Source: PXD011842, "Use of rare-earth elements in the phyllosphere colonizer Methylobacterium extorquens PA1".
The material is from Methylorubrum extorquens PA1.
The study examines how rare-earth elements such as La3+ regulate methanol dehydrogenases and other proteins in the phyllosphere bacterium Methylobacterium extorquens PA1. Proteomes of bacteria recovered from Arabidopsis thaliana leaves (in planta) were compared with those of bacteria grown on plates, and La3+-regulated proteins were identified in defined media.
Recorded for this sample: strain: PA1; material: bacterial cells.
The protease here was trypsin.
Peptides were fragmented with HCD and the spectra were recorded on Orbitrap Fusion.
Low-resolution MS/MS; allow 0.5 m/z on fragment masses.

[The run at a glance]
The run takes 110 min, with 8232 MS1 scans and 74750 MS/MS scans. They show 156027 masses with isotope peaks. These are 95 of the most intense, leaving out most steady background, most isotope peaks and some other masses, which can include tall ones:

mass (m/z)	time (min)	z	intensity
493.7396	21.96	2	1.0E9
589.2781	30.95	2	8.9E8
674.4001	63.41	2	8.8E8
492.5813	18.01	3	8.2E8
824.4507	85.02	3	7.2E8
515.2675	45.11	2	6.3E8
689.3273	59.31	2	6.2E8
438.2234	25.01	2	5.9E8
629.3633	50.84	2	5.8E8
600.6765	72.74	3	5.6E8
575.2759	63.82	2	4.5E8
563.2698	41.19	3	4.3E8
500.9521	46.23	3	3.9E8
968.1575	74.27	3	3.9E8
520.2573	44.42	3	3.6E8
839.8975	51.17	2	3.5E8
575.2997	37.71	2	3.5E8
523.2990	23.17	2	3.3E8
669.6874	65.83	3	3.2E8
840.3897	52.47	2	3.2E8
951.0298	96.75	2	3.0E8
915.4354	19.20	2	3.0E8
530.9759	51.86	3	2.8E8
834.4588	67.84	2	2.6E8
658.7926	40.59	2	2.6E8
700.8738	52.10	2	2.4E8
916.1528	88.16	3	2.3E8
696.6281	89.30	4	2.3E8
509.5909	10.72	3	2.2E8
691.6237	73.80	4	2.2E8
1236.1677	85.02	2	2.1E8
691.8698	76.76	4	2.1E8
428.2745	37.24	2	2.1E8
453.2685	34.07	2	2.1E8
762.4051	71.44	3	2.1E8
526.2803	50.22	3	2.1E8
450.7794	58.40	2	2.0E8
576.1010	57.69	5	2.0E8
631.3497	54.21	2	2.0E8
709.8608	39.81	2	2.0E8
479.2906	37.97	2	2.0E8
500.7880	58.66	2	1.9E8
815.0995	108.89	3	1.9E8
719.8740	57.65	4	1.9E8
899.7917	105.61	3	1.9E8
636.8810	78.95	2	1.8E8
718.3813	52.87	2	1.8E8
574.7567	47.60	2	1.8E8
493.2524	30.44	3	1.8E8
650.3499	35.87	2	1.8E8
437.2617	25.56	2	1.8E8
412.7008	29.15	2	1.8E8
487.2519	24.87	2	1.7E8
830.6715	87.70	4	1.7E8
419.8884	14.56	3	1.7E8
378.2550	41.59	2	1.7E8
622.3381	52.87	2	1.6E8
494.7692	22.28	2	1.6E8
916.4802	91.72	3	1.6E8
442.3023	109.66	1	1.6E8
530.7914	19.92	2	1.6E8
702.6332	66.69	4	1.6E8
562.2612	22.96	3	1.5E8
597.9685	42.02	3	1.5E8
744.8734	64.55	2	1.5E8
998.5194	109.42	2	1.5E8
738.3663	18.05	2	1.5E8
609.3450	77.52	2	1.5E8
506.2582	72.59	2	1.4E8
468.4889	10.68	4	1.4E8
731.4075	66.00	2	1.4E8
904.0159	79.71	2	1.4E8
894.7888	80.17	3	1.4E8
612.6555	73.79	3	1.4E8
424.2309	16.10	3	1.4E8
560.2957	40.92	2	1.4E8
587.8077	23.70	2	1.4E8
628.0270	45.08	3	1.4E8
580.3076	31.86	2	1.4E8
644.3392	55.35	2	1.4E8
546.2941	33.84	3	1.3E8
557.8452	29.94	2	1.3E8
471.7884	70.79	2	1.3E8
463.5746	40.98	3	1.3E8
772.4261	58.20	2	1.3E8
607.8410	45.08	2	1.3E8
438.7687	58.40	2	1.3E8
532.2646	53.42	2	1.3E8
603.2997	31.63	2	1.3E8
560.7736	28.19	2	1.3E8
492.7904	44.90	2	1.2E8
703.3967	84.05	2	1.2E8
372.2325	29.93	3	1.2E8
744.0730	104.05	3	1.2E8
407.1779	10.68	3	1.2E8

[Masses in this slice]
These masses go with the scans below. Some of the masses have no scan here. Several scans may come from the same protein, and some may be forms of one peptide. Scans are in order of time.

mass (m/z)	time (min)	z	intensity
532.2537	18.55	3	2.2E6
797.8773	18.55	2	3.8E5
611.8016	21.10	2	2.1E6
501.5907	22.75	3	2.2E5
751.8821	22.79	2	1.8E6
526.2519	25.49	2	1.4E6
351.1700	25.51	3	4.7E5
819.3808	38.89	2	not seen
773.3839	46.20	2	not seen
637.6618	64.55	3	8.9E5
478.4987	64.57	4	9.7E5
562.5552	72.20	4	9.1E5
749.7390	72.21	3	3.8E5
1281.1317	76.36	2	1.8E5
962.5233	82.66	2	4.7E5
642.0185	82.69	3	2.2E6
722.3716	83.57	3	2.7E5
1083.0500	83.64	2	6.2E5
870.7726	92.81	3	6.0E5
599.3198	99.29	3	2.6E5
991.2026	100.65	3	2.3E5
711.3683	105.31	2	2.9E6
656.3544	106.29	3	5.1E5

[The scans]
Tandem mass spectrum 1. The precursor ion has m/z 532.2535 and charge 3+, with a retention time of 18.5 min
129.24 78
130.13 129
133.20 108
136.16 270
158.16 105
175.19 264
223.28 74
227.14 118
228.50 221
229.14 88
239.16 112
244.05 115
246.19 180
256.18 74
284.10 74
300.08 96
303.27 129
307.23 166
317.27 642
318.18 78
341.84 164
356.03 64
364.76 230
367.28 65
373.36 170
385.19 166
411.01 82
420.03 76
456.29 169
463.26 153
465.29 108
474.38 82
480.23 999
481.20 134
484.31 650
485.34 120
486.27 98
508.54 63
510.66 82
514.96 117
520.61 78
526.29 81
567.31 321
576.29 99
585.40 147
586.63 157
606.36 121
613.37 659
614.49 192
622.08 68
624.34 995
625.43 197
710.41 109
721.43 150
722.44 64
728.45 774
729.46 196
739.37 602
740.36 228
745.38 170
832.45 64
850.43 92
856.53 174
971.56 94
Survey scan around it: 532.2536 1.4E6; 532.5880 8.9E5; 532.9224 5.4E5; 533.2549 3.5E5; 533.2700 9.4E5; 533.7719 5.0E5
Ions assigned: y1 +R (175.19), y2 +A (246.19), y3 +A (317.27), y4 +Y (480.23), y5 +S (567.31), y5++ (284.10), y6 +G (624.34), y7 +D (739.37), b2 +VR (256.18), b3 +E (385.19), b4 +V (484.31), b5 +E (613.37), b5++ (307.23), b6 +D (728.45), b6++ (364.76), b7 +Q (856.53), b8 +D (971.56), b9++ +G (514.96), y1-NH3 (158.16), y2-NH3 (229.14), y4-NH3 (463.26), y8-NH3 (850.43), b2-NH3 (239.16), b3-H2O (367.28), b6-H2O (710.41), a4 (456.29), a5 (585.40), p-H2O+++ (526.29), imm. Y (136.16), y4 13C (481.20), b4 13C (485.34), b5 13C (614.49), y6 13C (625.43), b6 13C (729.46), y7 13C (740.36)
Match: VREVEDQDGSYAAR
Estimated confidence: 0.99

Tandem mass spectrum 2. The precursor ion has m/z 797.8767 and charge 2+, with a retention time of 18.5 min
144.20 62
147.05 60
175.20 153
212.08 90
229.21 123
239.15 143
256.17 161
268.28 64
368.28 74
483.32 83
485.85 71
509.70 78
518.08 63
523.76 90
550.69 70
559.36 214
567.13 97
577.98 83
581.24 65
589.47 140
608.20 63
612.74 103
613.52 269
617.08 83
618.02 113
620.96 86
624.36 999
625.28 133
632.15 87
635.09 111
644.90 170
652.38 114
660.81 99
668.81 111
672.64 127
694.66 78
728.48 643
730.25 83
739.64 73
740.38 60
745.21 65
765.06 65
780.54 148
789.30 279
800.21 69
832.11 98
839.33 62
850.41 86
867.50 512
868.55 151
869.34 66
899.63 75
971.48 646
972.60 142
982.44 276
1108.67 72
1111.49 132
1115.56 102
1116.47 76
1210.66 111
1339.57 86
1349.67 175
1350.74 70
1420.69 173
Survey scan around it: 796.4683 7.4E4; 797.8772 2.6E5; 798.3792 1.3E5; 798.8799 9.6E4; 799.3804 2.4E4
Same neutral mass as scan 1, in a different charge state and at about the same time. Recurring here: that scan's b2, b5, b6, b8, y1 and y6.
Ions assigned: y1 +R (175.20), y6 (624.36), y8 +QD (867.50), y9 +D (982.44), y10 +E (1111.49), y11 +V (1210.66), y12 +E (1339.57), b2 +VR (256.17), b5 +EVE (613.52), b6 +D (728.48), b8 +QD (971.48), b10 +GS (1115.56), b12 +YA (1349.67), b13 +A (1420.69), y2-NH3 (229.21), y8-NH3 (850.41), b2-NH3 (239.15), b3-NH3 (368.28), b7-NH3 (839.33), y6 13C (625.28), y8 13C (868.55), b8 13C (972.60), b10 13C (1116.47), b12 13C (1350.74)
Match: VREVEDQDGSYAAR
Estimated confidence: 0.99

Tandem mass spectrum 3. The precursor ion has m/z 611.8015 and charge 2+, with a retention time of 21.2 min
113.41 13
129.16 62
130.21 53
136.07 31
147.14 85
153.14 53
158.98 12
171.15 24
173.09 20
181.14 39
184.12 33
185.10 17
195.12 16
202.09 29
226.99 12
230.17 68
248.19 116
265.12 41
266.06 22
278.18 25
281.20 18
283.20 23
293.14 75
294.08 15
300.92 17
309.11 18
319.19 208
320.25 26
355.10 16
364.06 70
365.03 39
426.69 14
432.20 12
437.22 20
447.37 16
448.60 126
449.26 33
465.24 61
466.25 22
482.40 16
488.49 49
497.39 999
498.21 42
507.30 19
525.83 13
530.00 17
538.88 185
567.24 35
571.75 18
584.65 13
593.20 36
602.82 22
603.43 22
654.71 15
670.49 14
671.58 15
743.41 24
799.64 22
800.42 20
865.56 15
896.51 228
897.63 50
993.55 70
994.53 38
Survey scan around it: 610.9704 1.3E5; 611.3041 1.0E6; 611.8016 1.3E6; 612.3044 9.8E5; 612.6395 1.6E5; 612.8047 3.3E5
Ions assigned: y1 +K (147.14), y3 +TA (319.19), y8 (896.51), y8++ (448.60), y9 +P (993.55), y9++ (497.39), b3 +AGT (230.17), y4-NH3 (465.24), y10-H2O++ (538.88), a3 (202.09), p-H2O++ (602.82), imm. Y (136.07), y4-NH3 13C (466.25), y8 13C (897.63), y9 13C (994.53)
Match: AGTPPETSYTAK
Estimated confidence: 0.99

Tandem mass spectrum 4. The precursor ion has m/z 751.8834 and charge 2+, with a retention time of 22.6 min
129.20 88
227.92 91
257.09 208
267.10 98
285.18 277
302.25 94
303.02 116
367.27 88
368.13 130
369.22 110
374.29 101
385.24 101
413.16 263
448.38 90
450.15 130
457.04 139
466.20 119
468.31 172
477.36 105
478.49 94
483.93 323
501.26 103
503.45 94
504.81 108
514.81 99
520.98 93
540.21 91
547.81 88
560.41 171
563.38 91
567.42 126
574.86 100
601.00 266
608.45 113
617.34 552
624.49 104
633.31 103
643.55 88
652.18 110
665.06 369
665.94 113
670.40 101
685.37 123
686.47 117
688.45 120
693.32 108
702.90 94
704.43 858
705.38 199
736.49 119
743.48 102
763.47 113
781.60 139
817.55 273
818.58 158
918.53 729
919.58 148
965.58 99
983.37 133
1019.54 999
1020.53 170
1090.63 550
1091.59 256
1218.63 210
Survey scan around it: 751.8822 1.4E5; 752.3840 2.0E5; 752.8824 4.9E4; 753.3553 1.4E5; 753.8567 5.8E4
Ions assigned: y3 +AQR (374.29), y5 +GE (560.41), y6 +G (617.34), y7 +S (704.43), y8 +L (817.55), y9 +T (918.53), y10 +T (1019.54), y11 +A (1090.63), y12 +Q (1218.63), b3 +VGQ (285.18), b4 +Q (413.16), y13-H2O++ (665.06), b3-H2O (267.10), b5-H2O (466.20), b6-H2O (567.42), a2 (129.20), a4 (385.24), y7 13C (705.38), y8 13C (818.58), y9 13C (919.58), y10 13C (1020.53), y11 13C (1091.59)
Match: VGQQATTLSGGEAQR
Estimated confidence: 0.99

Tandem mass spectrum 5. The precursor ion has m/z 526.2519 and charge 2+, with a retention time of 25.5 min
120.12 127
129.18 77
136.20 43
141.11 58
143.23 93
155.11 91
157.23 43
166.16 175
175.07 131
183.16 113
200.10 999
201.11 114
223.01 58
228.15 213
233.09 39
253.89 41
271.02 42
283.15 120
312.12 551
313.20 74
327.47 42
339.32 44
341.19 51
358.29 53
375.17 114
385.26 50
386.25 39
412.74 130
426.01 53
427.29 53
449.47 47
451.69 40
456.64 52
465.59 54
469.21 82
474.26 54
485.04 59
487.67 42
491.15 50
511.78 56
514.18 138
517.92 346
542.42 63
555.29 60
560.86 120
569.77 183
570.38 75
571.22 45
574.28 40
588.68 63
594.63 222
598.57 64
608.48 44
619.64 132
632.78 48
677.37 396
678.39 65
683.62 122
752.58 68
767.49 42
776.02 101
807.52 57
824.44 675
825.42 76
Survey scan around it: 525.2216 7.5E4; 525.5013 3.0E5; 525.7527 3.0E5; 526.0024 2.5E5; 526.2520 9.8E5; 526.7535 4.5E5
Ions assigned: y1 +R (175.07), y2 +H (312.12), y3 +D (427.29), y4 +S (514.18), y5 +Y (677.37), y6 +F (824.44), y6++ (412.74), y7++ +I (469.21), b2 +NI (228.15), b3 +F (375.17), a2 (200.10), imm. F (120.12), y5 13C (678.39), y6 13C (825.42)
Match: NIFYSDHR
Estimated confidence: 0.99

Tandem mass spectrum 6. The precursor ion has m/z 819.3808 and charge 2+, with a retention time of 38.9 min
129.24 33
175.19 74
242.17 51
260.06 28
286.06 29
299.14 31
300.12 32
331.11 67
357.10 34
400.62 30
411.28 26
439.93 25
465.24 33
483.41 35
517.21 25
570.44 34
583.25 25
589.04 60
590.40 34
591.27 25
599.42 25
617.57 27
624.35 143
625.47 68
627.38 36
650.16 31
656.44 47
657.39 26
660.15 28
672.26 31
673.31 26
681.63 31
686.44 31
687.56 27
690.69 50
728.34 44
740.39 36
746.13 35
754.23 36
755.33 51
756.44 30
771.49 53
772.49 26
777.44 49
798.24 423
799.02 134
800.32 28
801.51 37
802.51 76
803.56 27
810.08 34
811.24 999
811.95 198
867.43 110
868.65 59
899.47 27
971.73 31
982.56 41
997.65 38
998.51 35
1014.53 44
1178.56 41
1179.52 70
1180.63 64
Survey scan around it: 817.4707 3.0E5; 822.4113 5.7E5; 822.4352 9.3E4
Ions assigned: y1 +R (175.19), y6 (624.35), y8 +QD (867.43), y9 +D (982.56), b5 (656.44), b6 +D (771.49), b7 +Q (899.47), b8 +D (1014.53), b3-NH3 (411.28), p-NH3++ (811.24), y6 13C (625.47), b5 13C (657.39), b6 13C (772.49)
Match: [Carbamyl]-VREVEDQDGSYAAR
Estimated confidence: 0.35

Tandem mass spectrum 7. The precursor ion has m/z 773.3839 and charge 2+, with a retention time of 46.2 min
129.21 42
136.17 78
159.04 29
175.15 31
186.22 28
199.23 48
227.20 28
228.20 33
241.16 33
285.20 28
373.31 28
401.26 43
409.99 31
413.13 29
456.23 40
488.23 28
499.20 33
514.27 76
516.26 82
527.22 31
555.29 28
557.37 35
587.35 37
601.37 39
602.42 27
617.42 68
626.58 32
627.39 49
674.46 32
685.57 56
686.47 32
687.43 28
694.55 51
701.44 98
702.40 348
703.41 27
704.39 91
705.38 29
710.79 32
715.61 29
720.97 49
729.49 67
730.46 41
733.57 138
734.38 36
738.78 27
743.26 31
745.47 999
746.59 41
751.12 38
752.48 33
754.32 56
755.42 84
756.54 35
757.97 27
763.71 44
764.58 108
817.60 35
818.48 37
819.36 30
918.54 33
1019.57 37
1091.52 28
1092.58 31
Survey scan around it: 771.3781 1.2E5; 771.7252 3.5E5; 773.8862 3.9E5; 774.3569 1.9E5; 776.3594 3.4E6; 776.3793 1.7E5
Relative to scan 4, the neutral mass is about 43.00 Da heavier. Shared peaks include scan 4's y6, y7, y8, y9 and y10. Moved by the same mass: that scan's b4 to 456.23.
Ions assigned: y1 +R (175.15), y6 (617.42), y7 +S (704.39), y8 +L (817.60), y9 +T (918.54), y10 +T (1019.57), y14++ (702.40), b4 (456.23), b5 +A (527.22), b7 +TT (729.49), y2-H2O (285.20), a7 (701.44), p-H2O++ (764.58), y7 13C (705.38), b7 13C (730.46)
Match: [Carbamyl]-VGQQATTLSGGEAQR
Estimated confidence: 0.85

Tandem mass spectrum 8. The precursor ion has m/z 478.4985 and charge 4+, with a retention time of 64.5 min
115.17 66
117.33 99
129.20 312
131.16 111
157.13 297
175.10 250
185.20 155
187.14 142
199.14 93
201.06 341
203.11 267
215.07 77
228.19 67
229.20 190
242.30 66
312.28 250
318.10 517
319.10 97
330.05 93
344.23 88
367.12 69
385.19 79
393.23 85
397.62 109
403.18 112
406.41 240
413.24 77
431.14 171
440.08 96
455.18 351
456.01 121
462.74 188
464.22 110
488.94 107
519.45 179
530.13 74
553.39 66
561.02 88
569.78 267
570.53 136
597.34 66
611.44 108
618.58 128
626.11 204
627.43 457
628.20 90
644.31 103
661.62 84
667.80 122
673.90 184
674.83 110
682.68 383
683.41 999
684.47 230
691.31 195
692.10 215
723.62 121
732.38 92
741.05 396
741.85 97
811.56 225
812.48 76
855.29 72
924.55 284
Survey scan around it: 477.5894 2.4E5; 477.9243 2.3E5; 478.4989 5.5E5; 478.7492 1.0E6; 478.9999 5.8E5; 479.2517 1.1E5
Ions assigned: y1 +R (175.10), y2 +H (312.28), y5 +GWQ (683.41), y6 +K (811.56), y6++ (406.41), y7 +L (924.55), y7++ (462.74), y8++ +L (519.45), y9++ +T (569.78), y10++ +D (627.43), y11++ +Q (691.31), y12++ +V (741.05), y14++ +DL (855.29), b2 +SD (203.11), b3 +D (318.10), b4 +L (431.14), b5 +V (530.13), b4-H2O (413.24), a4 (403.18), y5 13C (684.47), y6 13C (812.48)
Match: SDDLVQDTLLKGWQHR
Estimated confidence: 0.99

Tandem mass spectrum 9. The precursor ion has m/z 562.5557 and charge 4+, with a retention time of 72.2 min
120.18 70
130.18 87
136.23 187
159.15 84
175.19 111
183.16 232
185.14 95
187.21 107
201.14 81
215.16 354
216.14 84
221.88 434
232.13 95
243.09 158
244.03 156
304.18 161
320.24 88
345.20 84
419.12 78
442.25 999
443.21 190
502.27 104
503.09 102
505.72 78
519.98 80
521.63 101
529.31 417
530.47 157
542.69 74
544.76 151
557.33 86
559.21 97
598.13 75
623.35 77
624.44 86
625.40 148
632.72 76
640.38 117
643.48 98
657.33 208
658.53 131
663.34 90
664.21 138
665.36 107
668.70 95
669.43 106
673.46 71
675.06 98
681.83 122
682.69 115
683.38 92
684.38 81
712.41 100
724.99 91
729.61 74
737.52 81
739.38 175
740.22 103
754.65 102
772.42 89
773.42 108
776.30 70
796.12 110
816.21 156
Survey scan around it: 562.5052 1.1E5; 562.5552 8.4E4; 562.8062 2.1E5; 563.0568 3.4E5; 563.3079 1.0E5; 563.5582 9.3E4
Ions assigned: y1 +R (175.19), y2 +G (232.13), y3 +I (345.20), y4 +P (442.25), y4++ (221.88), y5 +S (529.31), y6 +Q (657.33), y7 +D (772.42), y10++ +IDI (557.33), b2 +IE (243.09), b11++ (624.44), b12++ +D (681.83), b14++ +ID (796.12), b13-H2O++ (729.61), a2 (215.16), y4 13C (443.21), y5 13C (530.47)
Match: IEGLEHLDKVIDIDQSPIGR
Estimated confidence: 0.99

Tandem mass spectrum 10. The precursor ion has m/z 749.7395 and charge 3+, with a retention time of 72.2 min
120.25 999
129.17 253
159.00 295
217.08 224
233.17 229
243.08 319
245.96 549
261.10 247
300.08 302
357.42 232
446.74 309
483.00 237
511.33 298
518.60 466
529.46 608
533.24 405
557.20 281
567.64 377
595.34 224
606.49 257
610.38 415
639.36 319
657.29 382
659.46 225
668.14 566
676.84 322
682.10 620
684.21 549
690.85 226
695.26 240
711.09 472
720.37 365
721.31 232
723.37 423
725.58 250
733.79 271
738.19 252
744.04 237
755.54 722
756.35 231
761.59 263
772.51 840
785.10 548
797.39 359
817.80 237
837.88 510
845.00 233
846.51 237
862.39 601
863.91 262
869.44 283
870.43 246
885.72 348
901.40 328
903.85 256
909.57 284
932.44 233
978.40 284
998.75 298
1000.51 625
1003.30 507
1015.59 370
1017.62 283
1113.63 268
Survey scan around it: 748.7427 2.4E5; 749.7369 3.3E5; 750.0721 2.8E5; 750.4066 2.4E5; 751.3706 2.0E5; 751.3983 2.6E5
The same neutral mass as scan 9, in a different charge state and at about the same time. Recurring here: scan 9's b2, b12++, y5, y6, y7 and y10++.
Ions assigned: y5 (529.46), y6 +Q (657.29), y7 +D (772.51), y8 +I (885.72), y9 +D (1000.51), y10 +I (1113.63), y10++ (557.20), y14++ (785.10), y18++ (1003.30), b2 +IE (243.08), b3 +G (300.08), b9++ (518.60), b12++ +VID (682.10), b16++ (903.85), y5-H2O (511.33), b9-H2O (1017.62), p-H2O+++ (744.04)
Match: IEGLEHLDKVIDIDQSPIGR
Estimated confidence: 0.99

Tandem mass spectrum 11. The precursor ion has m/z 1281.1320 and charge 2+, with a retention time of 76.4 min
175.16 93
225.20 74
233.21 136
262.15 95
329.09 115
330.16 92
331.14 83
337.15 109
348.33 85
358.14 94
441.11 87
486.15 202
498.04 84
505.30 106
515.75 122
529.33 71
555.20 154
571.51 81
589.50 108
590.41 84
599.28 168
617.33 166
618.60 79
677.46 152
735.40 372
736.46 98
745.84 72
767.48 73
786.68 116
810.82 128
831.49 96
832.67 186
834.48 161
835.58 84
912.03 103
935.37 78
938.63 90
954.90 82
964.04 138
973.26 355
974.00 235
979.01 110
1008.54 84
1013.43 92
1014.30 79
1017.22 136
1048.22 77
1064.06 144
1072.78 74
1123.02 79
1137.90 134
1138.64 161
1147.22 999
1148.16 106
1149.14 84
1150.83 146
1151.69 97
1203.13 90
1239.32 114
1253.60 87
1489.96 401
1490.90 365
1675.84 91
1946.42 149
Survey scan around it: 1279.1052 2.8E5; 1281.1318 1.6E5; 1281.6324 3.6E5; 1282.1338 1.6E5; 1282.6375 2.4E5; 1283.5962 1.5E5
Ions assigned: y1 +R (175.16), y6 (735.40), y7 +V (834.48), y8 +T (935.37), y10 +SQ (1150.83), y13 +PIE (1489.96), y13++ (745.84), y15 +GE (1675.84), y18++ +PAT (973.26), y22++ (1203.13), b6 (617.33), b11 (1072.78), y18-H2O++ (964.04), b6-H2O (599.28), b8-H2O (767.48), a6 (589.50), y6 13C (736.46), y7 13C (835.58), y13 13C (1490.90)
Match: VGIPYSPATGEPIESQTVSQMVDR
Estimated confidence: 0.90

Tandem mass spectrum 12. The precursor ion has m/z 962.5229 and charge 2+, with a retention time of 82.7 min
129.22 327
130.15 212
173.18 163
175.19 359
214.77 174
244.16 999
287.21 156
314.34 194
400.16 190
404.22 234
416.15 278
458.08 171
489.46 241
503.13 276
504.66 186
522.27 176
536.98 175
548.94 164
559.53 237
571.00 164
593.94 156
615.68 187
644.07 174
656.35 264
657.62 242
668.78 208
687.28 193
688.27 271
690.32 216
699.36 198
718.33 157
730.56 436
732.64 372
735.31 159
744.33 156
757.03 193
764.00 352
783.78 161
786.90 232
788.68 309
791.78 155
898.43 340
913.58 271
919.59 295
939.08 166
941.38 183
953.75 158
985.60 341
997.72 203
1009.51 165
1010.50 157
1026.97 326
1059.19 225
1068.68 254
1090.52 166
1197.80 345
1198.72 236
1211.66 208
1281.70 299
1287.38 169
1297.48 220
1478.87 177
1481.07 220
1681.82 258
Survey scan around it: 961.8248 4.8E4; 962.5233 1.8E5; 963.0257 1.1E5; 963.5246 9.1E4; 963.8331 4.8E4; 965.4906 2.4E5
Ions assigned: y2 +PK (244.16), y4 +GD (416.15), y9 (898.43), y10 +V (997.72), y11 +A (1068.68), y12 +E (1197.80), b13 (1281.70), y1-H2O (129.22), y15-H2O (1478.87), b10-NH3 (1009.51), a4 (400.16), a7 (699.36), p-H2O++ (953.75), y12 13C (1198.72)
Match: KLGEEAVEAVIAAVQGDPK
Estimated confidence: 0.90

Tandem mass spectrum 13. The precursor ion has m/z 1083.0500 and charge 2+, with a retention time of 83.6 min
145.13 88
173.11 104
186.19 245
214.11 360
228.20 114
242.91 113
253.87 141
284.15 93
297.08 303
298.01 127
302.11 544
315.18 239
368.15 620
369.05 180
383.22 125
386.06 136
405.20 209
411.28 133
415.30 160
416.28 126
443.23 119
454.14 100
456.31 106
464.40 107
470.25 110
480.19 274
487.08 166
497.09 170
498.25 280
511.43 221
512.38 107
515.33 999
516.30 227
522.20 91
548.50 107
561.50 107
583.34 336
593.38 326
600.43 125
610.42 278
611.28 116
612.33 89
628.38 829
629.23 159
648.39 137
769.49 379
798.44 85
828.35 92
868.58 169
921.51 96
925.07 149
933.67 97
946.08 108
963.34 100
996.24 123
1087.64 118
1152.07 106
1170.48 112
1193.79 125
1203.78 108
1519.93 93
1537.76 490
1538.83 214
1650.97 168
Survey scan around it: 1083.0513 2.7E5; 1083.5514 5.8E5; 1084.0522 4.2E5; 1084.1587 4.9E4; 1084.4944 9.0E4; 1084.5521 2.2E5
Ions assigned: y5 (405.20), y8 +SGV (648.39), y10 +C[Carbamidomethyl]I (921.51), y16 (1537.76), y16++ (769.49), y17 +I (1650.97), b2 +NV (214.11), b3 +T (315.18), b5 +AE (515.33), b6 +I (628.38), b3-H2O (297.08), b4-H2O (368.15), b5-NH3 (498.25), b6-H2O (610.42), a6 (600.43), a2 or y2-H2O (186.19), b4-H2O 13C (369.05), b5 13C (516.30), b6 13C (629.23), y16 13C (1538.83)
Match: NVTAEIPLGTFTC[Carbamidomethyl]ISGVSGGGK
Estimated confidence: 0.99

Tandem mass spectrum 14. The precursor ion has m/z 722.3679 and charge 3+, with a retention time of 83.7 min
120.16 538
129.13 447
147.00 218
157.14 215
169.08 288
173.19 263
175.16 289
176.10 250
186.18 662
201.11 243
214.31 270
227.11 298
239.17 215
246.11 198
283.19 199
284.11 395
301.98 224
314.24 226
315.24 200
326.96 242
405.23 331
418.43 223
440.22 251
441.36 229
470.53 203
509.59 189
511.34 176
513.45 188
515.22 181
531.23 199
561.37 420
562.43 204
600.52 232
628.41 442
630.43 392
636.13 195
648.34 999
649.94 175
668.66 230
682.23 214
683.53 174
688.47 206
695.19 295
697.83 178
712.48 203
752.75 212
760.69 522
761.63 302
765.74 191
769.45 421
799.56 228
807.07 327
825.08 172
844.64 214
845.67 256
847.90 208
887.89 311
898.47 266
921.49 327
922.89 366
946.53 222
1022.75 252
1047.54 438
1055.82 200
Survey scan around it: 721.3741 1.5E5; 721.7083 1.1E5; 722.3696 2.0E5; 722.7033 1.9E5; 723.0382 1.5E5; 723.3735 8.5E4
The same neutral mass as scan 13, at another charge and at about the same time. Shared peaks include that scan's b2, b5, b6, y5, y8, y10 and y16++.
Ions assigned: y5 (405.23), y7 +GV (561.37), y8 +S (648.34), y10 +C[Carbamidomethyl]I (921.49), y13++ +TFT (636.13), y16++ +PLG (769.45), b2 +NV (214.31), b5 +TAE (515.22), b6 +I (628.41), y1-H2O (129.13), y8-H2O (630.43), a2 or y2-H2O (186.18), imm. F (120.16), y7 13C (562.43)
Match: NVTAEIPLGTFTC[Carbamidomethyl]ISGVSGGGK
Estimated confidence: 0.99

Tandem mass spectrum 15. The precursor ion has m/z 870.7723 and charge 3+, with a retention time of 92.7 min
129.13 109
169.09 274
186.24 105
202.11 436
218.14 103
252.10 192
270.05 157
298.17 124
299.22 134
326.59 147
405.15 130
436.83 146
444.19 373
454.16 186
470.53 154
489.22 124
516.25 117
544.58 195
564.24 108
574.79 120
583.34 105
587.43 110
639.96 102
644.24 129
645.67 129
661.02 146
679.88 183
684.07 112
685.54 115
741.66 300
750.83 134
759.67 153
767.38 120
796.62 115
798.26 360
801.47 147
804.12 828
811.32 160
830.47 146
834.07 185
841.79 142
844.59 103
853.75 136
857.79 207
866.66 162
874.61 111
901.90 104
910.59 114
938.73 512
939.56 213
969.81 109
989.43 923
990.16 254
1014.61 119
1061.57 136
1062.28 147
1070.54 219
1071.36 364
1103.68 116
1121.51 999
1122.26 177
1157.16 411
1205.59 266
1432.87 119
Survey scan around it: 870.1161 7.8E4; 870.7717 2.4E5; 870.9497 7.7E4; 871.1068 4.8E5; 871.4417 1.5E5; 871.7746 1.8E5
Ions assigned: y2 +AK (218.14), y4 +PE (444.19), y7 +AGL (685.54), y13++ (750.83), y15++ +FT (874.61), y17++ +GA (938.73), y18++ +T (989.43), y19++ +Y (1070.54), y20++ +T (1121.51), y22++ +PA (1205.59), y22+++ (804.12), b2 +SN (202.11), b3 +P (299.22), y1-H2O (129.13), b5-NH3 (454.16), b18-H2O++ (990.16)
Match: SNPATYTGAFTPIRDWFAGLPEAK
Estimated confidence: 0.99

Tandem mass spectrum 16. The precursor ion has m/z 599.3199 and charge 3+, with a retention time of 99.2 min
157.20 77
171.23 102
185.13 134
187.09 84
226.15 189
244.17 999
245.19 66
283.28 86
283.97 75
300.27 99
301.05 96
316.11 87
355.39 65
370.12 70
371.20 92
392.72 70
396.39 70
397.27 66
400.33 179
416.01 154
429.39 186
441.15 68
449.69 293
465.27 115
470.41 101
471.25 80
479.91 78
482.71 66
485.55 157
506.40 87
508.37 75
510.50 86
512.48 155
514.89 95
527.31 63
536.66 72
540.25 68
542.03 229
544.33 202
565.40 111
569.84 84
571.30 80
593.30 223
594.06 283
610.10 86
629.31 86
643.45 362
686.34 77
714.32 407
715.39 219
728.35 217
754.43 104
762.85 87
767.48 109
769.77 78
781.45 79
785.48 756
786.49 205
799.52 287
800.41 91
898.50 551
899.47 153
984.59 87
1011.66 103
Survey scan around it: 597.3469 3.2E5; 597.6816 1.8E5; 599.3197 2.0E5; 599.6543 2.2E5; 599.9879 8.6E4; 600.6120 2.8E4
Ions assigned: y2 +PK (244.17), y5 +QGD (544.33), y6 +V (643.45), y7 +A (714.32), y8 +A (785.48), b2 +LG (171.23), b3 +E (300.27), b4 +E (429.39), b7 +AVE (728.35), b8 +A (799.52), b10 +VI (1011.66), b10++ (506.40), b11++ +A (542.03), y2-H2O (226.15), y5-NH3 (527.31), y8-H2O (767.48), b8-H2O (781.45), b9++ or y9++ (449.69), y9 or b9 (898.50), y7 13C (715.39), y8 13C (786.49), b8 13C (800.41)
Match: LGEEAVEAVIAAVQGDPK
Estimated confidence: 0.99

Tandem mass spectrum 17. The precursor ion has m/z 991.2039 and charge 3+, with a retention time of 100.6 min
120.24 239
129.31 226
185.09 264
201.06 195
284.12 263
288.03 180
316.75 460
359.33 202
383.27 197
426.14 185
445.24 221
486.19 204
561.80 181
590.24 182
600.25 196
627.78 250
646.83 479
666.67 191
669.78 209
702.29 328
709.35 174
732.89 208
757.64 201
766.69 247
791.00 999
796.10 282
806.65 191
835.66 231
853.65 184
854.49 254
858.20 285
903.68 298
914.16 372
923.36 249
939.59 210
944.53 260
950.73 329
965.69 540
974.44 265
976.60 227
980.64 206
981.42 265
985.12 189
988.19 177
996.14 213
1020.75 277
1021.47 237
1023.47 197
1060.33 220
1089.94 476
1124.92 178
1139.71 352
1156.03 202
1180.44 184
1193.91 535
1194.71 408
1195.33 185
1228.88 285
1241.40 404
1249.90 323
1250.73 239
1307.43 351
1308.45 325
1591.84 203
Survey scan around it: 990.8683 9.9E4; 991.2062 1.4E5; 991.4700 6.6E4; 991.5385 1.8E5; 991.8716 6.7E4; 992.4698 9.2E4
Ions assigned: none
Match: no peptide assigned

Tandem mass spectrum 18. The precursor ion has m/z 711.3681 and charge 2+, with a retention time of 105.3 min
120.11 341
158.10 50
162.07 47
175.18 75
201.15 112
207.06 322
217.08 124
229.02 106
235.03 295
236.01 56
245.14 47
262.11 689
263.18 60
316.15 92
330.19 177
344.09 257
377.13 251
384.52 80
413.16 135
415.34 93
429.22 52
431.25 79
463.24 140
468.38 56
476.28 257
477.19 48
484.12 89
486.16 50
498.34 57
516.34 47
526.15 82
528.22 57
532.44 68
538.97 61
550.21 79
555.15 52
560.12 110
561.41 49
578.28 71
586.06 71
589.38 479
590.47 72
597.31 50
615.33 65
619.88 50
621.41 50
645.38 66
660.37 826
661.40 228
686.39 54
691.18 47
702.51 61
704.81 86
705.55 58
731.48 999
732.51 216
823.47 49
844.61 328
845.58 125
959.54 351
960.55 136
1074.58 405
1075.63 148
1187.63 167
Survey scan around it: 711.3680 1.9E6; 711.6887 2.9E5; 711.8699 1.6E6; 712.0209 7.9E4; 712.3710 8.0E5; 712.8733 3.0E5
Ions assigned: y1 +R (175.18), y2 +S (262.11), y3 +D (377.13), y4 +V (476.28), y5 +L (589.38), y6 +A (660.37), y7 +A (731.48), y8 +L (844.61), y9 +D (959.54), y10 +D (1074.58), y11 +L (1187.63), b2 +FS (235.03), b4 +LD (463.24), b5 +D (578.28), y1-NH3 (158.10), y2-NH3 (245.14), b2-H2O (217.08), b3-H2O (330.19), b5-H2O (560.12), a2 (207.06), a5 (550.21), p-H2O++ (702.51), y4 13C (477.19), y5 13C (590.47), y6 13C (661.40), y7 13C (732.51), y8 13C (845.58), y9 13C (960.55), y10 13C (1075.63)
Match: FSLDDLAALVDSR
Estimated confidence: 0.99

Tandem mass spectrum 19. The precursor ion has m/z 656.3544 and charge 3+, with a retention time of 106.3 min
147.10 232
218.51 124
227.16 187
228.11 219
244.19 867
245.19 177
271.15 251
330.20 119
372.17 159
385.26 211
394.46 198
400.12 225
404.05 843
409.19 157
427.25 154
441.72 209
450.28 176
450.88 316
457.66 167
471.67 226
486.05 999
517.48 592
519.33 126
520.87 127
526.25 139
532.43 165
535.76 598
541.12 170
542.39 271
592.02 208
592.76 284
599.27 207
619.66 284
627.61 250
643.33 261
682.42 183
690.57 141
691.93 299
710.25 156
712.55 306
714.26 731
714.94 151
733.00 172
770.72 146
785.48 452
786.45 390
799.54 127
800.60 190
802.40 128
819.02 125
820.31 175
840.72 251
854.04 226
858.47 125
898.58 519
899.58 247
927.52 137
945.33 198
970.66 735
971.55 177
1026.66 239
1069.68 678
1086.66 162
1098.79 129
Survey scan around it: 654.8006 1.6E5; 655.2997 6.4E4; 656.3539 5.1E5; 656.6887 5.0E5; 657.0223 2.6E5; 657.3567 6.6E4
Compared with scan 16, this peptide measures about 171.10 Da heavier. Recurring here: scan 16's y2, y6, y7 and y8. Shifted by that mass, divided by the ion's charge: scan 16's b8 to 970.66 (b9 here), b10++ to 592.02 (b11++ here), b11++ to 627.61 (b12++ here).
Ions assigned: y1 +K (147.10), y2 +P (244.19), y6 (643.33), y7 +A (714.26), y8 +A (785.48), y12++ (599.27), b9 (970.66), b9++ (486.05), b10 +V (1069.68), b10++ (535.76), b11++ +I (592.02), b12++ +A (627.61), b14++ +AV (712.55), y2-NH3 or b4-H2O++ (227.16), y9 or y18++ (898.58), b9 13C (971.55)
Match: [Carbamyl]-KLGEEAVEAVIAAVQGDPK
Estimated confidence: 0.65

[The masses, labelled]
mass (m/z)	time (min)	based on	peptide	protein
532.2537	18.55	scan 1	VREVEDQDGSYAAR	ecfG
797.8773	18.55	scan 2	VREVEDQDGSYAAR	ecfG
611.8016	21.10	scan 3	AGTPPETSYTAK	hisE
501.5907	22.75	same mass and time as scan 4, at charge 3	VGQQATTLSGGEAQR	uvrA
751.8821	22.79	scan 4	VGQQATTLSGGEAQR	uvrA
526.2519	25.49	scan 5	NIFYSDHR	ecfG
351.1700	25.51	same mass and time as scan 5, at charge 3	NIFYSDHR	ecfG
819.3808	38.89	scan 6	[Carbamyl]-VREVEDQDGSYAAR (only a guess)	ecfG, if the peptide is right
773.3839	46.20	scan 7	[Carbamyl]-VGQQATTLSGGEAQR	uvrA
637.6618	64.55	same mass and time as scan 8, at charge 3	SDDLVQDTLLKGWQHR	ecfG
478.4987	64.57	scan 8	SDDLVQDTLLKGWQHR	ecfG
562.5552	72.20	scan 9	IEGLEHLDKVIDIDQSPIGR	uvrA
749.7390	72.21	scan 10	IEGLEHLDKVIDIDQSPIGR	uvrA
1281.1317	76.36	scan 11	VGIPYSPATGEPIESQTVSQMVDR	uvrA
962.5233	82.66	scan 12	KLGEEAVEAVIAAVQGDPK	hisE
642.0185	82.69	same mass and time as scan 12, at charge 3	KLGEEAVEAVIAAVQGDPK	hisE
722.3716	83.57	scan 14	NVTAEIPLGTFTC[Carbamidomethyl]ISGVSGGGK	uvrA
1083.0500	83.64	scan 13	NVTAEIPLGTFTC[Carbamidomethyl]ISGVSGGGK	uvrA
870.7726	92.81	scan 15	SNPATYTGAFTPIRDWFAGLPEAK	uvrA
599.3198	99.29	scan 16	LGEEAVEAVIAAVQGDPK	hisE
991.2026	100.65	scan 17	not assigned	-
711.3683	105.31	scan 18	FSLDDLAALVDSR	hisE
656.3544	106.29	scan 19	[Carbamyl]-KLGEEAVEAVIAAVQGDPK (uncertain)	hisE, if the peptide is right

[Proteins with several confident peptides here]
- Scans 1, 2, 5 and 8: 3 peptides of RNA polymerase sigma factor (ecfG, A0A1S1P3C6, Methylorubrum extorquens). These scans cover residues 97-112, 131-138 and 141-154 of its 244 residues. Scan 6 may belong here too.
- Scans 3, 12, 16 and 18: 4 peptides of Phosphoribosyl-ATP pyrophosphatase (hisE, A0A2N9ARZ1, Methylorubrum extorquens). These scans cover residues 13-37 and 49-67 of its 116 residues. Scan 19 may belong here too.
- Scans 4, 7, 9, 10, 11, 13, 14 and 15: 5 peptides of UvrABC system protein A (uvrA, B7L1B3, Methylorubrum extorquens). These scans cover residues 155-178, 669-690, 719-738, 742-765 and 866-880 of its 1025 residues.